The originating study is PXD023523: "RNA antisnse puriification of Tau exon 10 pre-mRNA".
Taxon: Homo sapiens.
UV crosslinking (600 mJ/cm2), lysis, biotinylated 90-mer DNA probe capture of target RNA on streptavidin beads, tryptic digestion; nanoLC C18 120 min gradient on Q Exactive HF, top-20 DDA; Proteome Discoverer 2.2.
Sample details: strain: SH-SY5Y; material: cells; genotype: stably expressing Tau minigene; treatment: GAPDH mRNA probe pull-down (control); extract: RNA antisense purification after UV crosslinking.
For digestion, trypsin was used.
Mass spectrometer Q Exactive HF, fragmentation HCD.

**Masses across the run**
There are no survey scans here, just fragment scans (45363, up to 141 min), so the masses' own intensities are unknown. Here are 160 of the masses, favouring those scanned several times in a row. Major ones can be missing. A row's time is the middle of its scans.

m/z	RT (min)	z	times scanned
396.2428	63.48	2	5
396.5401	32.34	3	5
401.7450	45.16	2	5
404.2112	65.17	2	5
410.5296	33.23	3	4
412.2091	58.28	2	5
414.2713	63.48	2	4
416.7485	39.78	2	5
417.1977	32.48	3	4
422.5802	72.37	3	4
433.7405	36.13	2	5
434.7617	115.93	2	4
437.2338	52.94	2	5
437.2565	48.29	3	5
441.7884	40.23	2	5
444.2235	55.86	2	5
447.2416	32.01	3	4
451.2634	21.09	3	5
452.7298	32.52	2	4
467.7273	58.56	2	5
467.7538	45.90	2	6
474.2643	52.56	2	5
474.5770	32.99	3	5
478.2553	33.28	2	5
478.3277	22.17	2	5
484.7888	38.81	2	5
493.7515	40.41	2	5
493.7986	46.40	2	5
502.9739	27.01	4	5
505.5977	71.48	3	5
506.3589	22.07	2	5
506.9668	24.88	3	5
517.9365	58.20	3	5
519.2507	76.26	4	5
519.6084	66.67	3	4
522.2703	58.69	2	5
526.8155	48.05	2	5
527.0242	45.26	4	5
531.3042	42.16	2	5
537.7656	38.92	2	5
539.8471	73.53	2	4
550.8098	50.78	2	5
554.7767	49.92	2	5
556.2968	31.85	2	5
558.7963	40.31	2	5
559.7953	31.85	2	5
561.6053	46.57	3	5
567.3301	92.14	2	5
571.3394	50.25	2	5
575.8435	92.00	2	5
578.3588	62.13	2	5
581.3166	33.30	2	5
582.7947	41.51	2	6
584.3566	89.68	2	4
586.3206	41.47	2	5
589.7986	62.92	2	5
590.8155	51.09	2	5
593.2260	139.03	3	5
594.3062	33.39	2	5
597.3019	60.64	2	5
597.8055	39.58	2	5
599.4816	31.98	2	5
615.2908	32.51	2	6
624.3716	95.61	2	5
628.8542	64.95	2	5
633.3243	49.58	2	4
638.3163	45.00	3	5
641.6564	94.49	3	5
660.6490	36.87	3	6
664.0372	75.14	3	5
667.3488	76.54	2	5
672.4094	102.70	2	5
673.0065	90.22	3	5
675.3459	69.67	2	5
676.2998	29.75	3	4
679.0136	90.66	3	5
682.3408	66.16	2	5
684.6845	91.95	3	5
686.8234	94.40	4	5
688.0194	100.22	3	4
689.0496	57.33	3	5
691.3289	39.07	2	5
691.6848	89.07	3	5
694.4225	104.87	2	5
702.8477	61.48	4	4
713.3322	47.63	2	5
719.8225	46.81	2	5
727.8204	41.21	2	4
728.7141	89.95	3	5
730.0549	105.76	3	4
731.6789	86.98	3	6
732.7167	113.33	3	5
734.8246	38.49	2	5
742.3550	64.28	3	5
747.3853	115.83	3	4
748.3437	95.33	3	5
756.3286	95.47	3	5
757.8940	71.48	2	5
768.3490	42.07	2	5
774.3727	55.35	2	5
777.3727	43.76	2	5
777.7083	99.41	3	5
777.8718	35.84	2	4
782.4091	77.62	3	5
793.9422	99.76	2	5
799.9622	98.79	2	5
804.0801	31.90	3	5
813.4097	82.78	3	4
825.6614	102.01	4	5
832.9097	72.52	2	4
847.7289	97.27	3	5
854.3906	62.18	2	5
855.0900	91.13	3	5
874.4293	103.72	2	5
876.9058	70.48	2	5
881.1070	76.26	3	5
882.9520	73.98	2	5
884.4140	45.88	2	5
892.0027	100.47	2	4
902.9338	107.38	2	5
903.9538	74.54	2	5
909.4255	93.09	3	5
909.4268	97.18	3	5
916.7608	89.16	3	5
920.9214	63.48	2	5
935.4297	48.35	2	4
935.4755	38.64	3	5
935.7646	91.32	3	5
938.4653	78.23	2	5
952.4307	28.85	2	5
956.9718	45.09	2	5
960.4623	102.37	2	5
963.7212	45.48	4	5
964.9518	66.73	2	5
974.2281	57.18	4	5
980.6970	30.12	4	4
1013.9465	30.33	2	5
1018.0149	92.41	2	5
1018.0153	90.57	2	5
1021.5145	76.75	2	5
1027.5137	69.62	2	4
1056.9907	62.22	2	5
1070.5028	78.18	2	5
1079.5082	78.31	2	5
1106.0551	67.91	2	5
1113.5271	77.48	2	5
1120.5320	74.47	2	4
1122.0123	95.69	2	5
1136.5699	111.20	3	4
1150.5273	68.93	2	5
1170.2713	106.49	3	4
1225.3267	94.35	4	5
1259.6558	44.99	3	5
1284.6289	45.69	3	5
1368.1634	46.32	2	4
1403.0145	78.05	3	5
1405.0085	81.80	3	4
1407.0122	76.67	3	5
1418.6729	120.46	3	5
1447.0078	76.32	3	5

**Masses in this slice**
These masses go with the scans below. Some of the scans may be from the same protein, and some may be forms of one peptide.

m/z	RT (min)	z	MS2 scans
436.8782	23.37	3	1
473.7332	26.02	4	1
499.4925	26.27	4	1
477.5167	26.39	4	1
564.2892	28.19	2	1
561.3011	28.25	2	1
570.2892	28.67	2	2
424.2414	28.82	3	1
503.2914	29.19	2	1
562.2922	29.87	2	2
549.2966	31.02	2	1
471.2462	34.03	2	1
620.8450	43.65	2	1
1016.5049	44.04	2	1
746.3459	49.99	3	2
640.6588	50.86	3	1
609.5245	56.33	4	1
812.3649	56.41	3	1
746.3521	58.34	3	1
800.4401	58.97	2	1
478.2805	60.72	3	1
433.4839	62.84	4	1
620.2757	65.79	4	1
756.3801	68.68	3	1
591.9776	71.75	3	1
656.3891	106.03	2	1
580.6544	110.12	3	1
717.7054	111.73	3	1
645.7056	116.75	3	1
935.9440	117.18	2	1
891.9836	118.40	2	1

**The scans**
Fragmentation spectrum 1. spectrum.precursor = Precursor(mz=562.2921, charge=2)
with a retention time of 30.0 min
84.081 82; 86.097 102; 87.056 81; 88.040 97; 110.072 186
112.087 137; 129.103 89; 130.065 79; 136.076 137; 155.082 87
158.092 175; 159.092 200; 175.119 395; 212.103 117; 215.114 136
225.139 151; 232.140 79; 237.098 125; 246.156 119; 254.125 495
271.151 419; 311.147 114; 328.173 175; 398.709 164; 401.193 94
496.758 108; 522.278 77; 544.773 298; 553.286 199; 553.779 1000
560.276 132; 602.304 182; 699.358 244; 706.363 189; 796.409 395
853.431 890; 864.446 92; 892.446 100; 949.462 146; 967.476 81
Call: NRGPPPSWGR
Confidence: 0.99
From: Serine/arginine-rich splicing factor 3 (SRSF3, P84103)
Interpreted peaks: 553.779: prec-NH3^2, 853.431: y8, 254.125: b2-NH3, 271.151: b2, 796.409: y7, 175.119: y1, 699.358: y6, 159.092: imm W, 553.286: prec-H2O^2, 706.363: b7, 602.304: y5, 328.173: b3, 158.092: y1-NH3, 398.709: y7^2, 949.462: b9, 112.087: imm R-NH3, 215.114: y2-NH3, 311.147: b3-NH3, 496.758: y9-NH3^2, 892.446: b8, 401.193: y3-NH3, 864.446: a8, 155.082: int GP, 87.056: a1, 232.140: y2, 522.278: b5

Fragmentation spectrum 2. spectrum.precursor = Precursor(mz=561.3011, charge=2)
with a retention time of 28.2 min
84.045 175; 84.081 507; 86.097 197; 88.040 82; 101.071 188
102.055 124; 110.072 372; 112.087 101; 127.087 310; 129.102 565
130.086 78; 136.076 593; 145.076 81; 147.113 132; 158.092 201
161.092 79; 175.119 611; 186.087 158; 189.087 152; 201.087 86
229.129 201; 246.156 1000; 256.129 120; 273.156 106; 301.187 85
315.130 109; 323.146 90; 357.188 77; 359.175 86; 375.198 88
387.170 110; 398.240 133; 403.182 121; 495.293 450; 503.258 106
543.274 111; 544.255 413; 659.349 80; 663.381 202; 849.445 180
Call: TK[+43.0058]GEPAPPPGK
Confidence: 0.85
Other possibilities: another sequence or form (prob. 0.15)
From: Zinc finger CCCH domain-containing protein 18 (ZC3H18, Q86VM9)
Interpreted peaks: 129.102: y1-H2O, 84.081: imm K-NH3, 495.293: y5, 663.381: y7, 849.445: y9, 84.045: imm E-H2O, 398.240: y4, 147.113: y1, 102.055: imm E, 256.129: b2-NH3, 273.156: b2, 301.187: y3, 130.086: y1-NH3

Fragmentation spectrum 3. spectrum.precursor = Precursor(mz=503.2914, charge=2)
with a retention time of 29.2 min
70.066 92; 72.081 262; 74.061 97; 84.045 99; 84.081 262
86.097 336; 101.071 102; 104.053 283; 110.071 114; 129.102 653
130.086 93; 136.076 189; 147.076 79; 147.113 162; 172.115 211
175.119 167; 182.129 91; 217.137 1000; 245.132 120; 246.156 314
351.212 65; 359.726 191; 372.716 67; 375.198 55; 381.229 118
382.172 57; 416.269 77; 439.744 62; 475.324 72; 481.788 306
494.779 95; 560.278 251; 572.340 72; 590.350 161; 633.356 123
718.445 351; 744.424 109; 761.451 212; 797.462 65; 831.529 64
Call: no confident match

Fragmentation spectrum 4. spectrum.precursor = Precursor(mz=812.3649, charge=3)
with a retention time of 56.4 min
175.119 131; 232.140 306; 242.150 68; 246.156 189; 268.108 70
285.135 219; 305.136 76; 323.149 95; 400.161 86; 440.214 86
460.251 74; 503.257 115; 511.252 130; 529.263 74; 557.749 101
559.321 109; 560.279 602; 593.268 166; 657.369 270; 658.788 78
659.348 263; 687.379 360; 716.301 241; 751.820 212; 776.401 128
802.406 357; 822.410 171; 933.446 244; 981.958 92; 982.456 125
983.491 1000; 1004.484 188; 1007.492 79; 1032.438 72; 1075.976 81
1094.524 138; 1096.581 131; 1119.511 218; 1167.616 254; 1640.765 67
Call: FHDKRDAEDAMDAMDGAVLDGR
Confidence: 0.99
From: Serine/arginine-rich splicing factor 2 (SRSF2, Q01130)
Interpreted peaks: 687.379: y7, 802.406: y8, 232.140: y2, 933.446: y9, 716.301: b12^2, 285.135: b2, 1119.511: y11, 751.820: b13^2, 1004.484: y10, 593.268: b10^2, 175.119: y1, 559.321: y5, 557.749: b9^2, 400.161: b3, 1075.976: y20^2, 658.788: b11^2, 460.251: y4

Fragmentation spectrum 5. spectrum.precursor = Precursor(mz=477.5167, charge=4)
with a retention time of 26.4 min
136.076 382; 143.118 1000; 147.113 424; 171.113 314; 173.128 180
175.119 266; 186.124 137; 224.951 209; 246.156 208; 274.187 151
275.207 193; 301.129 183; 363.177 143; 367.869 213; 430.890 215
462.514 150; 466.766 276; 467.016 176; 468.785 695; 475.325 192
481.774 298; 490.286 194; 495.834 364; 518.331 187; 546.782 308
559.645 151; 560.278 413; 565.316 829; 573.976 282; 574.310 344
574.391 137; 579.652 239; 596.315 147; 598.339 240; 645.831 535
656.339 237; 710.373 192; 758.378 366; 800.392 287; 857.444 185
Call: AVAREESGK[+43.0058]PGAHVTVKK
Confidence: 0.35
Other possibilities: another sequence or form (prob. 0.65)
From: Heterogeneous nuclear ribonucleoproteins A2/B1 (HNRNPA2B1, P22626), if the peptide is right
Interpreted peaks: 143.118: a2, 468.785: y9^2, 147.113: y1, 171.113: b2, 800.392: b8, 579.652: y16^3, 656.339: b6, 275.207: y2, 475.325: y4, 363.177: int PGAH, 574.391: y5

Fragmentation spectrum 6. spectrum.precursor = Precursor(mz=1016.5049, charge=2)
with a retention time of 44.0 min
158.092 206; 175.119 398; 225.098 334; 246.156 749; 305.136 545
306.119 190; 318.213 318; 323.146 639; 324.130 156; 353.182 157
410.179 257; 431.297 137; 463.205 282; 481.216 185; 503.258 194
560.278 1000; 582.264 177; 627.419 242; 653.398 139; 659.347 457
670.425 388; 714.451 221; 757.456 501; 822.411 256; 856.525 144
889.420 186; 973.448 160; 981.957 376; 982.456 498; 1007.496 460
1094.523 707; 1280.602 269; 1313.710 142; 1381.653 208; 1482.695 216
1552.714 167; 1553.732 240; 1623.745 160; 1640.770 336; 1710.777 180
Call: ELQSM[+15.9949]ADQEQVSPAAIKK[+43.0058]
Confidence: 0.20
Other possibilities: ELQSM[+15.9949]ADQEQVSPAAIK[+43.0058]K (prob. 0.20); another sequence or form (prob. 0.60)
The doubt is over which residue is modified.
From: Pyrroline-5-carboxylate reductase 1, mitochondrial (PYCR1, P32322), if the peptide is right
Interpreted peaks for the first candidate: 757.456: y7, 1007.496: prec-H2O^2, 670.425: y6, 318.213: y2, 822.411: y15-H2O^2, 353.182: b3-H2O, 856.525: y8, 653.398: y6-NH3, 431.297: y3

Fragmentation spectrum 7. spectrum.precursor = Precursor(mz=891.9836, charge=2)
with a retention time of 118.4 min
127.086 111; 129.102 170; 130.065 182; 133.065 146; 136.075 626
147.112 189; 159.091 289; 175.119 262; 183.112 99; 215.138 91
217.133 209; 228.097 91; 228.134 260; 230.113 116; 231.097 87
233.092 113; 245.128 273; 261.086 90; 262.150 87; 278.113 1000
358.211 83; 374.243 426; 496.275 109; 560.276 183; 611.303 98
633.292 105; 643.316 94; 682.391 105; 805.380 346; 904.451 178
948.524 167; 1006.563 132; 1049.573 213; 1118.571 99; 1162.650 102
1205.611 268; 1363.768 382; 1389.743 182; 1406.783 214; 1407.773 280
Call: YNVPFLTFINK[+43.0058]LDR
Confidence: 0.35
Other possibilities: another sequence or form (prob. 0.65)
From: Elongation factor G, mitochondrial (GFM1, Q96RP9), if the peptide is right
Interpreted peaks: 278.113: b2, 136.075: imm Y, 175.119: y1, 1406.783: y11, 1049.573: y8, 1389.743: y11-NH3, 948.524: y7, 1162.650: y9, 261.086: b2-NH3, 358.211: int PFL

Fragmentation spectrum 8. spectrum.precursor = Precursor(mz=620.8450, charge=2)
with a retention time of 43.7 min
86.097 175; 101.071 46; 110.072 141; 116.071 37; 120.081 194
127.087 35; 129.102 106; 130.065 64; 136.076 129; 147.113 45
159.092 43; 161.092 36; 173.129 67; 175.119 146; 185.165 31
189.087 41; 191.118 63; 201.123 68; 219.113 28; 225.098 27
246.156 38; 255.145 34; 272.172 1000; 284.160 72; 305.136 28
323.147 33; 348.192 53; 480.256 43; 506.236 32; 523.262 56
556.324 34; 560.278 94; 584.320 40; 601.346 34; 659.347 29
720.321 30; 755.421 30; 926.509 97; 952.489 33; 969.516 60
Call: SLFVHK[+43.0058]VDPR
Confidence: 0.90
From: Protein NipSnap homolog 1 (NIPSNAP1, Q9BPW8)
Interpreted peaks: 272.172: y2, 120.081: imm F, 86.097: imm L/I, 175.119: y1, 110.072: imm H, 201.123: b2, 173.129: a2, 969.516: b8, 523.262: int HK[+43.0058]VD, 348.192: b3, 584.320: b5, 255.145: y2-NH3, 556.324: a5, 952.489: b8-NH3, 755.421: b6

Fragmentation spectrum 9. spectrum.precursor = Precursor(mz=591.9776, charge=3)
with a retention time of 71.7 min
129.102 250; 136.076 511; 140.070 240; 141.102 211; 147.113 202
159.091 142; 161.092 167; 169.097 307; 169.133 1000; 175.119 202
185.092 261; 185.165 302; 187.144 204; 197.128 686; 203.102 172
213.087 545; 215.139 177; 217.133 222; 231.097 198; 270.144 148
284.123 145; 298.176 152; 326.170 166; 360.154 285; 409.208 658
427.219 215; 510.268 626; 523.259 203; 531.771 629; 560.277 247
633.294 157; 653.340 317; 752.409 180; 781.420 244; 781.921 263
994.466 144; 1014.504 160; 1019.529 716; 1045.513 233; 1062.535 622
Call: ETITAPVPFDFTHK[+43.0058]K
Confidence: 0.35
Other possibilities: another sequence or form (prob. 0.65)
From: Elongation factor G, mitochondrial (GFM1, Q96RP9), if the peptide is right
Interpreted peaks: 531.771: y8^2, 1062.535: y8, 213.087: b2-H2O, 360.154: int PFD, 129.102: y1-H2O, 1045.513: y8-NH3, 427.219: b4-H2O, 523.259: y8-NH3^2, 147.113: y1, 231.097: b2, 203.102: a2, 326.170: b3-H2O, 270.144: int TAP

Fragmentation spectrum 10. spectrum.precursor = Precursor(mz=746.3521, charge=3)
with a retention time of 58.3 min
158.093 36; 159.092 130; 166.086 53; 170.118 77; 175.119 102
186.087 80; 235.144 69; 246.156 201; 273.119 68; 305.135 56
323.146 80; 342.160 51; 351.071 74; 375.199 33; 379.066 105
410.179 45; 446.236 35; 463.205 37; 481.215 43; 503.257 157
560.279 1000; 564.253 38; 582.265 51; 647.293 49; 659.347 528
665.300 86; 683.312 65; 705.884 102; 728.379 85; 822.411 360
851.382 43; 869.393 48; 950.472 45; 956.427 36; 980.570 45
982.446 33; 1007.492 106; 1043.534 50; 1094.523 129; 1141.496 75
Call: LKGNKHDDGTQSDSENAGAHR
Confidence: 0.30
Other possibilities: ISTNDKYGISSGDAGSTFMER picked at isotope +1 (prob. 0.15); another sequence or form (prob. 0.55)
Another sequence also explains some of the peaks.
Interpreted peaks for the first candidate: 175.119: y1, 665.300: y13^2, 158.093: y1-NH3, 956.427: y9

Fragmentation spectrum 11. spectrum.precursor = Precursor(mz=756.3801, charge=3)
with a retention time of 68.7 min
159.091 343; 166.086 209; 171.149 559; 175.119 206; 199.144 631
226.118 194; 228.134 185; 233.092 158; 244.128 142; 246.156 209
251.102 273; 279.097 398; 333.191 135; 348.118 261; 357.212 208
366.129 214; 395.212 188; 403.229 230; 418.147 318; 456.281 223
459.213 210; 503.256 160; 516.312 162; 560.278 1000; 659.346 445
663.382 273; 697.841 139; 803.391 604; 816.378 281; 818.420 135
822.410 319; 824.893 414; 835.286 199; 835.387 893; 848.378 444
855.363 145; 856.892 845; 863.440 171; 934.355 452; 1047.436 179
Call: none found

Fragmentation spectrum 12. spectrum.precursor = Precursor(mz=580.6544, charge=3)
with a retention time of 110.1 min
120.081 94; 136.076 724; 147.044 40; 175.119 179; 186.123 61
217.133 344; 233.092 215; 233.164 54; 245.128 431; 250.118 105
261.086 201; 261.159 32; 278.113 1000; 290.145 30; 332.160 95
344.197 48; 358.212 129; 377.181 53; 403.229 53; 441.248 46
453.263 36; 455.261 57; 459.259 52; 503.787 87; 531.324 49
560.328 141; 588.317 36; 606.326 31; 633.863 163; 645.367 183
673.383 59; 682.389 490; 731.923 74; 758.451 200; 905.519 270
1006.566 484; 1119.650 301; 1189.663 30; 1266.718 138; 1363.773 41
Call: YNVPFLTFINKLDR
Confidence: 0.99
From: Elongation factor G, mitochondrial (GFM1, Q96RP9)
Interpreted peaks: 278.113: b2, 136.076: imm Y, 682.389: y11^2, 1006.566: y8, 245.128: int PF, 217.133: int PF-CO, 1119.650: y9, 905.519: y7, 261.086: b2-NH3, 758.451: y6, 645.367: y5, 175.119: y1, 633.863: y10^2, 560.328: y9^2, 1266.718: y10, 358.212: int PFL, 250.118: a2, 120.081: imm F, 503.787: y8^2, 731.923: y12^2, 673.383: y11-H2O^2, 455.261: y11^3, 233.164: int FL-CO, 377.181: b3, 403.229: y3, 459.259: int PFLT, 531.324: y4, 344.197: int VPF, 1363.773: y11, 453.263: y7^2, 261.159: int FL, 606.326: int PFLTF, 290.145: y2

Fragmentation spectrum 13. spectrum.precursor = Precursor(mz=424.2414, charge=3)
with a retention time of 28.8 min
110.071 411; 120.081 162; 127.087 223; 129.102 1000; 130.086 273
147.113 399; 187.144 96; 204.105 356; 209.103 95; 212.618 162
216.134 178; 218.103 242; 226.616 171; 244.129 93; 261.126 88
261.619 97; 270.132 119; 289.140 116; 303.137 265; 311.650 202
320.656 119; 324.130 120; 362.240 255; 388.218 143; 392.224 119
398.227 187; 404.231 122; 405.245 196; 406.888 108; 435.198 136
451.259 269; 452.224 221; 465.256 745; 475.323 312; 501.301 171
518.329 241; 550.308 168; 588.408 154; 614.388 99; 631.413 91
Call: KDAHSTLLSK[+43.0058]K
Confidence: 0.90
From: Protein NipSnap homolog 1 (NIPSNAP1, Q9BPW8)
Interpreted peaks: 129.102: y1-H2O, 110.071: imm H, 147.113: y1, 130.086: y1-NH3, 218.103: b4-NH3^2, 518.329: y4, 452.224: b4, 311.650: b6-H2O^2, 405.245: y3, 216.134: a2, 501.301: y4-NH3, 226.616: b4^2, 388.218: y3-NH3, 435.198: b4-NH3, 324.130: int DAH, 320.656: b6^2, 270.132: b5^2, 614.388: y5-NH3, 261.619: b5-NH3^2, 209.103: int AH, 244.129: b2, 631.413: y5, 261.126: b5-H2O^2

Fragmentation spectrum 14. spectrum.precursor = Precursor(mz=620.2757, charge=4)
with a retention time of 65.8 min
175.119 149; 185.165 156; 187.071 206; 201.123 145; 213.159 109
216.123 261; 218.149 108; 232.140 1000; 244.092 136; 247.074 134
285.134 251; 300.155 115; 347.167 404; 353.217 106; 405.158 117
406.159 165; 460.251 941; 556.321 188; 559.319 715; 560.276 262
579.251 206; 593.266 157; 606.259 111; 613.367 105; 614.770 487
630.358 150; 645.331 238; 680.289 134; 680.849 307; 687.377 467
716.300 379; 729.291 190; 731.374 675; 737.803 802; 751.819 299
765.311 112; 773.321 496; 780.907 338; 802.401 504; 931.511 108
Compared with scan 4, the neutral mass is about 43.00 Da heavier. The peaks in common include that scan's b2, y1, y2, y4, y5, y7 and y8. Shifted by that mass, divided by the ion's charge: scan 4's b9^2 to 579.251, b10^2 to 614.770, b11^2 to 680.289, b12^2 to 737.803, b13^2 to 773.321.
Call: FHDK[+43.0058]RDAEDAMDAMDGAVLDGR
Confidence: 0.75
Other possibilities: another sequence or form (prob. 0.25)
From: Serine/arginine-rich splicing factor 2 (SRSF2, Q01130), if the peptide is right
Interpreted peaks: 232.140: y2, 460.251: y4, 737.803: b12^2, 559.319: y5, 802.401: y8, 773.321: b13^2, 614.770: b10^2, 687.377: y7, 347.167: y3, 285.134: b2, 187.071: int DA, 579.251: b9^2, 729.291: b12-NH3^2, 185.165: int VL-CO, 630.358: y6, 175.119: y1, 244.092: int DGA, 680.289: b11^2, 247.074: int MD, 606.259: b10-NH3^2, 213.159: int VL

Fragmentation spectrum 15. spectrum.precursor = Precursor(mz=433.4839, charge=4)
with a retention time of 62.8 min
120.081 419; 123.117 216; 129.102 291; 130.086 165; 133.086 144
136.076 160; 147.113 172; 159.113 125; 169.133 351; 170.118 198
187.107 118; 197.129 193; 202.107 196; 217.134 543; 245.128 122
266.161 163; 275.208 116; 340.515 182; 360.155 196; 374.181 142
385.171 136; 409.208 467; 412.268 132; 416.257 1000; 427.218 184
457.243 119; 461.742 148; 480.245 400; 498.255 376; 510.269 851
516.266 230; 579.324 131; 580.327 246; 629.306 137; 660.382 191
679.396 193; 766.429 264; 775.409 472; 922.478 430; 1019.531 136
Call: ETITAPVPFDFTHKK
Confidence: 0.99
From: Elongation factor G, mitochondrial (GFM1, Q96RP9)
Interpreted peaks: 510.269: y8^2, 217.134: int PF-CO, 775.409: y6, 922.478: y7, 120.081: imm F, 498.255: b5-H2O, 169.133: int PV-CO, 129.102: y1-H2O, 516.266: b5, 360.155: int PFD, 197.129: int PV, 660.382: y5, 427.218: b4-H2O, 340.515: y8^3, 147.113: y1, 130.086: y1-NH3, 266.161: int HK, 461.742: y7^2, 1019.531: y8, 412.268: y3, 245.128: int PF, 275.208: y2

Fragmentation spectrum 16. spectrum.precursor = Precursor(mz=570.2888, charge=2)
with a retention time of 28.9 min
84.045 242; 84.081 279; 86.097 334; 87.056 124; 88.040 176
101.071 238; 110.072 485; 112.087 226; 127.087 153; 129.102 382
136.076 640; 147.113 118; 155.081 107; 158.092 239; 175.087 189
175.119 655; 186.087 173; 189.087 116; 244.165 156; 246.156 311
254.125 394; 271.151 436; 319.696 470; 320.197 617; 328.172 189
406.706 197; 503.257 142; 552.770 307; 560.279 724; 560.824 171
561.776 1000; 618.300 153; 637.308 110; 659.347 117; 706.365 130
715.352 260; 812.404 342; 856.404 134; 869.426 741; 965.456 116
Against scan 1, this peptide measures about 15.99 Da heavier. The peaks in common include that scan's b2, b3, b7 and y1. Moved by the same mass, divided by the ion's charge: that scan's b9 to 965.456, y5 to 618.300, y6 to 715.352, y7 to 812.404, y7^2 to 406.706.
Call: NRGPPPSW[+15.9949]GR
Confidence: 0.70
Other possibilities: another sequence or form (prob. 0.30)
From: Serine/arginine-rich splicing factor 3 (SRSF3, P84103), if the peptide is right
Interpreted peaks: 561.776: prec-NH3^2, 869.426: y8, 175.119: y1, 271.151: b2, 254.125: b2-NH3, 812.404: y7, 715.352: y6, 158.092: y1-NH3, 112.087: imm R-NH3, 406.706: y7^2, 328.172: b3, 618.300: y5, 127.087: int GP-CO, 706.365: b7, 87.056: a1, 965.456: b9, 155.081: int GP

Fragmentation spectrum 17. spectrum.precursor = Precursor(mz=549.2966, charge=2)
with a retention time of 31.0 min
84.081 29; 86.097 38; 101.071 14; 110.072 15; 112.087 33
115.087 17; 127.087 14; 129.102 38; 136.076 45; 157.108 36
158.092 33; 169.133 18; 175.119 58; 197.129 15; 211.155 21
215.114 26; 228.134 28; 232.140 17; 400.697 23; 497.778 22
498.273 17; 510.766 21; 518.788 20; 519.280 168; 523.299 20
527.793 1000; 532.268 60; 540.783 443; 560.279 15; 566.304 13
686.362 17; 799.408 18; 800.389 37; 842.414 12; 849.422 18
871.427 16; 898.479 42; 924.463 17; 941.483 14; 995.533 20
Call: RVFEK[+43.0058]YGR
Confidence: 0.65
Other possibilities: another sequence or form (prob. 0.35)
From: Serine/arginine-rich splicing factor 2 (SRSF2, Q01130) (or a close relative), if the peptide is right
Interpreted peaks: 540.783: prec-NH3^2, 175.119: y1, 136.076: imm Y, 157.108: y1-H2O, 158.092: y1-NH3, 112.087: imm R-NH3, 215.114: y2-NH3, 849.422: b6-NH3, 686.362: b5-NH3, 232.140: y2, 924.463: y7-NH3, 941.483: y7, 566.304: y4, 842.414: y6

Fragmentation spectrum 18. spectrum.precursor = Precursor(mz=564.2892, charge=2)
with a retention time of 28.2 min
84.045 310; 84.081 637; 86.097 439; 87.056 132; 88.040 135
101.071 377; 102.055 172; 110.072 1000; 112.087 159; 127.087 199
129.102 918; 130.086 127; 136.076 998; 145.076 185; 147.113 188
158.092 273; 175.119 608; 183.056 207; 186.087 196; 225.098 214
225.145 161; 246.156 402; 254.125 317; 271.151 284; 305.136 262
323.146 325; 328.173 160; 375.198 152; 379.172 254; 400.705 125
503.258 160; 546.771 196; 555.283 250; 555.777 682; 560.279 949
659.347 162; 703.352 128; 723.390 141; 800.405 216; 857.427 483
Call: NRGPPPSW[+3.9949]GR
Confidence: 0.35
Other possibilities: another sequence or form (prob. 0.65)
From: Serine/arginine-rich splicing factor 3 (SRSF3, P84103), if the peptide is right
Interpreted peaks: 555.777: prec-NH3^2, 175.119: y1, 857.427: y8, 254.125: b2-NH3, 271.151: b2, 158.092: y1-NH3, 555.283: prec-H2O^2, 800.405: y7, 328.173: b3, 112.087: imm R-NH3, 87.056: a1, 703.352: y6, 400.705: y7^2

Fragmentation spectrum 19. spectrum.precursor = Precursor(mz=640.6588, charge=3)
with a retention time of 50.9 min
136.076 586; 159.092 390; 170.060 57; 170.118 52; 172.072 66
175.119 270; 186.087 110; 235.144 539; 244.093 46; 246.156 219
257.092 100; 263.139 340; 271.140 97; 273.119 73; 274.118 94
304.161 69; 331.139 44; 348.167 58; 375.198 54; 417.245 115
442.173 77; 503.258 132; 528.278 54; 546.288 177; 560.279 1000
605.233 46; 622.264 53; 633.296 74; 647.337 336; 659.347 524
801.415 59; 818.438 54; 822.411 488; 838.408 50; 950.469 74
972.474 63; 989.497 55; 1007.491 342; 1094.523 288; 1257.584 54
Call: VYVGNLGNNGNK[+43.0058]TELER
Confidence: 0.90
From: Serine/arginine-rich splicing factor 3 (SRSF3, P84103)
Interpreted peaks: 136.076: imm Y, 235.144: a2, 263.139: b2, 647.337: y5, 175.119: y1, 546.288: y4, 417.245: y3, 271.140: int VGN, 304.161: y2, 972.474: y8-NH3, 801.415: y6-NH3, 989.497: y8, 818.438: y6, 528.278: y4-H2O, 1257.584: y11-NH3

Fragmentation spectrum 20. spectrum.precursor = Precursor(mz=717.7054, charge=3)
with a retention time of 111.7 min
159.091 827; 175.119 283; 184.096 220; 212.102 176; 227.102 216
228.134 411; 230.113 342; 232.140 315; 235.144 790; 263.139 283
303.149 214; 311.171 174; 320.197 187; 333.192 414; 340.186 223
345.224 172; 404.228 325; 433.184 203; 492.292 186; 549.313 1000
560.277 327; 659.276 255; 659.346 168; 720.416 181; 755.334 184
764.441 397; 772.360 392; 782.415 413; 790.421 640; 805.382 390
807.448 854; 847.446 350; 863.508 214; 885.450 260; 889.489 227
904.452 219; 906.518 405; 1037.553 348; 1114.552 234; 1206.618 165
Call: FGGGNPELLTQMVSK[+43.0058]GFLGR
Confidence: 0.90
From: Trifunctional enzyme subunit alpha, mitochondrial (HADHA, P40939)
Interpreted peaks: 549.313: y5, 807.448: y7, 790.421: y7-NH3, 906.518: y8, 772.360: b8, 1037.553: y9, 230.113: int TQ, 404.228: y7^2, 232.140: y2, 175.119: y1, 885.450: b9, 659.276: b7, 1114.552: b11, 889.489: y8-NH3, 340.186: int PEL, 227.102: int PE, 433.184: b5, 492.292: y4, 755.334: b8-NH3, 720.416: y6, 212.102: int NP, 345.224: y3

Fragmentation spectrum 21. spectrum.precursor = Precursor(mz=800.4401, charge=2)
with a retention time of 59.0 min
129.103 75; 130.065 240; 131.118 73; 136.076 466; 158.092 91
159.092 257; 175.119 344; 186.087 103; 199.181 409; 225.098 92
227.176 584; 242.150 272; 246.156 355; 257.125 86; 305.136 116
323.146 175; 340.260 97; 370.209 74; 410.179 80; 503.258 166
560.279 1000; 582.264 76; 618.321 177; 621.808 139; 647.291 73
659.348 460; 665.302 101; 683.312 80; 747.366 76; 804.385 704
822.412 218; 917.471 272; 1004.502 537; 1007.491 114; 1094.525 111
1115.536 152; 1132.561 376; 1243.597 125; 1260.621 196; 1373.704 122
Call: LLLQQSIGETNVER
Confidence: 0.99
From: Zinc finger CCHC domain-containing protein 10 (ZCCHC10, Q8TBK6)
Interpreted peaks: 804.385: y7, 227.176: b2, 1004.502: y9, 199.181: a2, 1132.561: y10, 175.119: y1, 242.150: int LQ, 917.471: y8, 1260.621: y11, 618.321: y5, 1115.536: y10-NH3, 621.808: y11-H2O^2, 1243.597: y11-NH3, 1373.704: y12, 340.260: b3, 158.092: y1-NH3, 257.125: int QQ, 747.366: y6, 370.209: int LQQ

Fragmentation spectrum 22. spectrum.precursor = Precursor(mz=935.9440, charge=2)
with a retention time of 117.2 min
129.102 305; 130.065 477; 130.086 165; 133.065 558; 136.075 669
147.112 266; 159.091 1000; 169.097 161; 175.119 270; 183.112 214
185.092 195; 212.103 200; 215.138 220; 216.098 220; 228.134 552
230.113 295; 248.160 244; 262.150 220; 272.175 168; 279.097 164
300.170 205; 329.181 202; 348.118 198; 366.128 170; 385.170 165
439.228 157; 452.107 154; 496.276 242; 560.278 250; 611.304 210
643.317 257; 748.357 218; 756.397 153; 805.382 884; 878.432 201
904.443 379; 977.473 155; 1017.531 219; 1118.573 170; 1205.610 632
Call: not identified

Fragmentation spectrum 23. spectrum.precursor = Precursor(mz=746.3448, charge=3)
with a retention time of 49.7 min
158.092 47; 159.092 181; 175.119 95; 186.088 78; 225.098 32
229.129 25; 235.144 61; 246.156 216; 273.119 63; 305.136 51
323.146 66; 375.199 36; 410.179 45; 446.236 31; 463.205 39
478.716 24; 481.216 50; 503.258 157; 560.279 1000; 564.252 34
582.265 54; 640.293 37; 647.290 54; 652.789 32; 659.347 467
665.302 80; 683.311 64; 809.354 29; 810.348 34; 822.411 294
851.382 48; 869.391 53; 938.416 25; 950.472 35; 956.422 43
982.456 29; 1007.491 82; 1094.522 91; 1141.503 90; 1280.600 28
Call: ISTNDKYGISSGDAGSTFMER picked at isotope +1
Confidence: 0.65
Other possibilities: another sequence or form (prob. 0.35)
From: Piwi-like protein 4 (PIWIL4, Q7Z3Z4), if the peptide is right
Interpreted peaks: 659.347: b6, 822.411: b7, 175.119: y1, 665.302: y5-H2O, 683.311: y5, 582.265: y4, 158.092: y1-NH3, 810.348: y7-NH3, 564.252: y4-H2O, 809.354: y7-H2O

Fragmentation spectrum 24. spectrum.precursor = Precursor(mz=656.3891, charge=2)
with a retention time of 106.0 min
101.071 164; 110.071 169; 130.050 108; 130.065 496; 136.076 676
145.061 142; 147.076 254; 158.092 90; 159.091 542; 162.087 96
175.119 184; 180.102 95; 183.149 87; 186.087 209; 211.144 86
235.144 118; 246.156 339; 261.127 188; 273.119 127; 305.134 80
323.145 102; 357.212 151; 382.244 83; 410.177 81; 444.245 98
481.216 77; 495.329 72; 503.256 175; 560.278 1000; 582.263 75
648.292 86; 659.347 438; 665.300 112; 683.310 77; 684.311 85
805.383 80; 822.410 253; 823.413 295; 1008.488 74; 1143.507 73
Call: IM[+15.9949]IPLK[+43.0058]ISPLQ
Confidence: 0.30
Other possibilities: another sequence or form (prob. 0.70)
From: Protein NipSnap homolog 1 (NIPSNAP1, Q9BPW8), if the peptide is right
Interpreted peaks: 147.076: y1, 261.127: b2, 101.071: imm Q, 357.212: y3, 130.050: y1-NH3, 444.245: y4

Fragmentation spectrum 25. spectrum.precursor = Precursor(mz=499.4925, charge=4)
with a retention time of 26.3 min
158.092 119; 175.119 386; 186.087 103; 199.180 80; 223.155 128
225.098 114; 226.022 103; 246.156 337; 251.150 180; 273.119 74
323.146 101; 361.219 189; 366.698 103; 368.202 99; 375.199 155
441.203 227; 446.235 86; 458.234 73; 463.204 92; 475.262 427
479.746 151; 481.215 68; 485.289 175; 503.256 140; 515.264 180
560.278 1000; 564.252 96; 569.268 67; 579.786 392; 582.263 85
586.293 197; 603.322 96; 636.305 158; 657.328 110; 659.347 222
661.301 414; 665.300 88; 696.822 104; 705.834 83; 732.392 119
Call: HLTSRHPEAEM[+31.9898]AQNSVR
Confidence: 0.90
From: Junction plakoglobin (JUP, P14923)
Interpreted peaks: 475.262: y4, 661.301: b11^2, 579.786: b10^2, 175.119: y1, 441.203: b11^3, 586.293: y5-NH3, 361.219: y3, 515.264: b9^2, 251.150: b2, 479.746: b8^2, 223.155: a2, 732.392: b6, 158.092: y1-NH3, 657.328: y6-NH3, 696.822: b12^2, 366.698: b6^2, 603.322: y5, 458.234: y4-NH3

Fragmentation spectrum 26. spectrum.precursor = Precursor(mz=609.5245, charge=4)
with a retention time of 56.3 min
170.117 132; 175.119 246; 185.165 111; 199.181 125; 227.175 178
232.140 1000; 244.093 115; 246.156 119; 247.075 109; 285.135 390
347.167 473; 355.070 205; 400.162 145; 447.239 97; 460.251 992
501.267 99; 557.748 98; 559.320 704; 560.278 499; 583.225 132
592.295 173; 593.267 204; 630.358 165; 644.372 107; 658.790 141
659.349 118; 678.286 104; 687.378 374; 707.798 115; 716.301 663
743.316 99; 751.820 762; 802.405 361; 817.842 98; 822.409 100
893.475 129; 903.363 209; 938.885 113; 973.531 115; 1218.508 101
The same neutral mass as scan 4, in a different charge state and at about the same time. The peaks in common include scan 4's b12^2, b13^2, y1, y2, y4, y5, y7 and y8.
Call: FHDKRDAEDAMDAMDGAVLDGR
Confidence: 0.99
From: Serine/arginine-rich splicing factor 2 (SRSF2, Q01130)
Interpreted peaks: 232.140: y2, 460.251: y4, 751.820: b13^2, 559.320: y5, 716.301: b12^2, 347.167: y3, 285.135: b2, 687.378: y7, 802.405: y8, 175.119: y1, 903.363: b16^2, 593.267: b10^2, 630.358: y6, 400.162: b3, 658.790: b11^2, 244.093: int DGA, 938.885: b17^2, 247.075: int MD, 557.748: b9^2

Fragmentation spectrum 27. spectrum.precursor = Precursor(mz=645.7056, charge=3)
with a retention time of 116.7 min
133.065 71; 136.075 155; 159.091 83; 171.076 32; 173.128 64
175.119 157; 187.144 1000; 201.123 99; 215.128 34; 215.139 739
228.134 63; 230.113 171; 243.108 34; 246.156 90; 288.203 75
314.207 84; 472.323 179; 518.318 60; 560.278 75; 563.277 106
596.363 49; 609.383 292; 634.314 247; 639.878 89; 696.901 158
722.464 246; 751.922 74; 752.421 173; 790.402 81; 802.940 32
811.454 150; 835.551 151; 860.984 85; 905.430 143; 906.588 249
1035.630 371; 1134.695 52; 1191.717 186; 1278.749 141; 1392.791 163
Call: TLVTQNSGVEALIHAILR
Confidence: 0.99
From: Junction plakoglobin (JUP, P14923)
Interpreted peaks: 187.144: a2, 215.139: b2, 1035.630: y9, 609.383: y5, 906.588: y8, 722.464: y6, 1191.717: y11, 472.323: y4, 752.421: y14-NH3^2, 230.113: int TQ, 1392.791: y13, 696.901: y13^2, 175.119: y1, 835.551: y7, 811.454: y15^2, 1278.749: y12, 201.123: int VT, 639.878: y12^2, 860.984: y16^2, 314.207: b3, 288.203: y2, 751.922: y14-H2O^2, 173.128: int VT-CO, 518.318: y9^2, 1134.695: y10, 596.363: y11^2, 243.108: int QN, 802.940: y15-NH3^2

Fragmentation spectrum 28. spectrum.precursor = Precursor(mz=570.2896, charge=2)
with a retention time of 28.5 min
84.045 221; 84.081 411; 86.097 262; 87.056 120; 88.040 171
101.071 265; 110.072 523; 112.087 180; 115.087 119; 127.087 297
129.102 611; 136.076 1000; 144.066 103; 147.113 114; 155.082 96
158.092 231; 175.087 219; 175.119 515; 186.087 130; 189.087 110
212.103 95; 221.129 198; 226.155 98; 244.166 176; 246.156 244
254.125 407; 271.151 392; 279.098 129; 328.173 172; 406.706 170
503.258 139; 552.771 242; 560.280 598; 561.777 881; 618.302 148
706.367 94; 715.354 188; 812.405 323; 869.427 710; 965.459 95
Compared with scan 1, the neutral mass is about 15.99 Da heavier. The peaks in common include that scan's b2, b3, b7 and y1. Moved by the same mass, divided by the ion's charge: scan 1's b9 to 965.459, y5 to 618.302, y6 to 715.354, y7 to 812.405, y7^2 to 406.706.
Call: NRGPPPSW[+15.9949]GR
Confidence: 0.70
Other possibilities: another sequence or form (prob. 0.30)
From: Serine/arginine-rich splicing factor 3 (SRSF3, P84103), if the peptide is right
Interpreted peaks: 561.777: prec-NH3^2, 869.427: y8, 175.119: y1, 254.125: b2-NH3, 271.151: b2, 812.405: y7, 158.092: y1-NH3, 715.354: y6, 112.087: imm R-NH3, 328.173: b3, 406.706: y7^2, 618.302: y5, 87.056: a1, 965.459: b9, 706.367: b7

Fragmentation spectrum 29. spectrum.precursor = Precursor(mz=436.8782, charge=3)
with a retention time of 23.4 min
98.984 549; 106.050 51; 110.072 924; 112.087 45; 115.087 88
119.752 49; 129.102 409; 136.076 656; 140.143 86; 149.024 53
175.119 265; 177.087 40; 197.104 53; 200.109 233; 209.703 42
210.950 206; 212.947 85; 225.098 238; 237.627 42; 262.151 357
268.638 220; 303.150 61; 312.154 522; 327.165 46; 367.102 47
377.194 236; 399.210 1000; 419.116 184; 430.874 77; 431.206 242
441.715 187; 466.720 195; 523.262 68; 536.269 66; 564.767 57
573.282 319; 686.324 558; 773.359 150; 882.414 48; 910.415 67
Call: YGRPPDSHHSR
Confidence: 0.99
From: Serine/arginine-rich splicing factor 2 (SRSF2, Q01130)
Interpreted peaks: 399.210: y3, 110.072: imm H, 136.076: imm Y, 686.324: b6, 312.154: y5^2, 262.151: y2, 573.282: y10^2, 175.119: y1, 431.206: prec-NH3^3, 225.098: int SH, 377.194: b3, 200.109: y3^2, 268.638: y4^2, 466.720: y8^2, 773.359: b7, 430.874: prec-H2O^3, 910.415: b8, 536.269: y4, 303.150: y5-H2O^2, 564.767: y10-NH3^2, 197.104: int SH-CO, 112.087: imm R-NH3, 237.627: b4^2

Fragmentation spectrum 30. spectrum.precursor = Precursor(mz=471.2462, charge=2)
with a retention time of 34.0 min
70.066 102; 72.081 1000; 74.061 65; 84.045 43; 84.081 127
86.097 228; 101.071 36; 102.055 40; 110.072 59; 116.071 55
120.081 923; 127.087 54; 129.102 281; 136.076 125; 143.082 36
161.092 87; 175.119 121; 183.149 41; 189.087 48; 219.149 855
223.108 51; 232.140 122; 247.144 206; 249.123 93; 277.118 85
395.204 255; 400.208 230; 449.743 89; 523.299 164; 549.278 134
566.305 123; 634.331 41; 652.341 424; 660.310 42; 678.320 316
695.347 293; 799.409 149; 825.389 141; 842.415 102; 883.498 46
Call: VFEK[+43.0058]YGR
Confidence: 0.70
Other possibilities: [+43.0058]-VFEKYGR (prob. 0.15)
The doubt is over which residue is modified.
From: Serine/arginine-rich splicing factor 2 (SRSF2, Q01130) (or a close relative)
Interpreted peaks for the first candidate: 72.081: imm V, 120.081: imm F, 219.149: a2, 678.320: y5-NH3, 695.347: y5, 395.204: y3, 247.144: b2, 825.389: y6-NH3, 549.278: y4-NH3, 136.076: imm Y, 566.305: y4, 232.140: y2, 175.119: y1, 842.415: y6, 249.123: int FE-CO, 277.118: int FE, 84.045: imm E-H2O, 102.055: imm E

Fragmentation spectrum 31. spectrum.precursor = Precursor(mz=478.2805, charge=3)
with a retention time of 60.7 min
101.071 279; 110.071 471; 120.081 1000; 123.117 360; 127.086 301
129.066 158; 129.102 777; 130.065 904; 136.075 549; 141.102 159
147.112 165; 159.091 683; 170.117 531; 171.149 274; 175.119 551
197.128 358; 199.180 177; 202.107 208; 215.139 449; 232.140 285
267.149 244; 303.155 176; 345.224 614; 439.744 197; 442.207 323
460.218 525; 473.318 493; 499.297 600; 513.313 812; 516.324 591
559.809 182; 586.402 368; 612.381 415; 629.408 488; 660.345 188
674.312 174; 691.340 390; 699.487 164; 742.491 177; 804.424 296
Call: SKEFAQIIK[+43.0058]IGR
Confidence: 0.90
From: Fumarate hydratase, mitochondrial (FH, P07954)
Interpreted peaks: 120.081: imm F, 345.224: y3, 499.297: y4-NH3, 516.324: y4, 175.119: y1, 629.408: y5, 612.381: y5-NH3, 691.340: b6, 804.424: b7, 232.140: y2, 101.071: imm Q, 742.491: y6, 674.312: b6-NH3

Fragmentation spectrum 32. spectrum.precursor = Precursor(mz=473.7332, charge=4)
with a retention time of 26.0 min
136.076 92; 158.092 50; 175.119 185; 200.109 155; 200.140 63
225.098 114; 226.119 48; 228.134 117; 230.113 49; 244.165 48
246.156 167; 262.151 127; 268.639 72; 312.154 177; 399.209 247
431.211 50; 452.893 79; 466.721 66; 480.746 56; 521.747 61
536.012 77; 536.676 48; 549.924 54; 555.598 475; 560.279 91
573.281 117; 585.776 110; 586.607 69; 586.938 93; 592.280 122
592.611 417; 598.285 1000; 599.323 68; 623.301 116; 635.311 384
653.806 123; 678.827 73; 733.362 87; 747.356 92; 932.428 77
Call: not identified

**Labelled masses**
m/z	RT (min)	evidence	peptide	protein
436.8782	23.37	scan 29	YGRPPDSHHSR	SRSF2
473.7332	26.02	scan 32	not assigned	-
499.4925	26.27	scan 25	HLTSRHPEAEM[+31.9898]AQNSVR	JUP
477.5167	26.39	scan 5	AVAREESGK[+43.0058]PGAHVTVKK (only a guess)	HNRNPA2B1, if the peptide is right
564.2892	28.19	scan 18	NRGPPPSW[+3.9949]GR (only a guess)	SRSF3, if the peptide is right
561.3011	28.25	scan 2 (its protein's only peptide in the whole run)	TK[+43.0058]GEPAPPPGK	ZC3H18 (rests on one peptide)
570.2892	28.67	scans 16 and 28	NRGPPPSW[+15.9949]GR (uncertain)	SRSF3, if the peptide is right
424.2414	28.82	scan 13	KDAHSTLLSK[+43.0058]K	NIPSNAP1
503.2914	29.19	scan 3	not assigned	-
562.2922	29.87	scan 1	NRGPPPSWGR	SRSF3
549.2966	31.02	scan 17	RVFEK[+43.0058]YGR (uncertain)	SRSF2 (or a close relative), if the peptide is right
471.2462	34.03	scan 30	VFEK[+43.0058]YGR (site uncertain)	SRSF2 (or a close relative)
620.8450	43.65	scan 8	SLFVHK[+43.0058]VDPR	NIPSNAP1
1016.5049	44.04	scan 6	ELQSM[+15.9949]ADQEQVSPAAIKK[+43.0058] (only a guess)	PYCR1, if the peptide is right
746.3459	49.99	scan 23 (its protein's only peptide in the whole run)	ISTNDKYGISSGDAGSTFMER picked at isotope +1 (uncertain)	PIWIL4, if the peptide is right (rests on one peptide)
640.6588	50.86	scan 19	VYVGNLGNNGNK[+43.0058]TELER	SRSF3
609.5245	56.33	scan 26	FHDKRDAEDAMDAMDGAVLDGR	SRSF2
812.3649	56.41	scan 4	FHDKRDAEDAMDAMDGAVLDGR	SRSF2
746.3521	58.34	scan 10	LKGNKHDDGTQSDSENAGAHR (only a guess)	-
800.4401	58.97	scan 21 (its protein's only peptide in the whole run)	LLLQQSIGETNVER	ZCCHC10 (rests on one peptide)
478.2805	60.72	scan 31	SKEFAQIIK[+43.0058]IGR	FH
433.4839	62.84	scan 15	ETITAPVPFDFTHKK	GFM1
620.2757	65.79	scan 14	FHDK[+43.0058]RDAEDAMDAMDGAVLDGR (uncertain)	SRSF2, if the peptide is right
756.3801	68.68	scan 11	not assigned	-
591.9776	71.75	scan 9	ETITAPVPFDFTHK[+43.0058]K (only a guess)	GFM1, if the peptide is right
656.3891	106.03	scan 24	IM[+15.9949]IPLK[+43.0058]ISPLQ (only a guess)	NIPSNAP1, if the peptide is right
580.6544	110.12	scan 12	YNVPFLTFINKLDR	GFM1
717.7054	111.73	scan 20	FGGGNPELLTQMVSK[+43.0058]GFLGR	HADHA
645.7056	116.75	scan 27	TLVTQNSGVEALIHAILR	JUP
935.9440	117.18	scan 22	not assigned	-
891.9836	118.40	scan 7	YNVPFLTFINK[+43.0058]LDR (only a guess)	GFM1, if the peptide is right

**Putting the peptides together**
- Scans 1 and 19: 2 peptides of Serine/arginine-rich splicing factor 3 (SRSF3, P84103). These scans cover residues 12-28 and 89-98 of its 164 residues. Scans 16, 18 and 28 may belong here too.
- Scans 4, 26, 29 and 30: 3 peptides of Serine/arginine-rich splicing factor 2 (SRSF2, Q01130). These scans cover residues 33-39, 62-83 and 92-102 of its 221 residues. 1 of the peptides could also come from a close relative. Scans 14 and 17 may belong here too.
- Scans 8 and 13: 2 peptides of Protein NipSnap homolog 1 (NIPSNAP1, Q9BPW8). These scans cover residues 46-66 of its 284 residues. Scan 24 may belong here too.
- Scans 12 and 15: 2 peptides of Elongation factor G, mitochondrial (GFM1, Q96RP9). These scans cover residues 165-178 and 527-541 of its 751 residues. Scans 7 and 9 may belong here too.
- Scans 25 and 27: 2 peptides of Junction plakoglobin (JUP, P14923). These scans cover residues 427-444 and 461-477 of its 745 residues.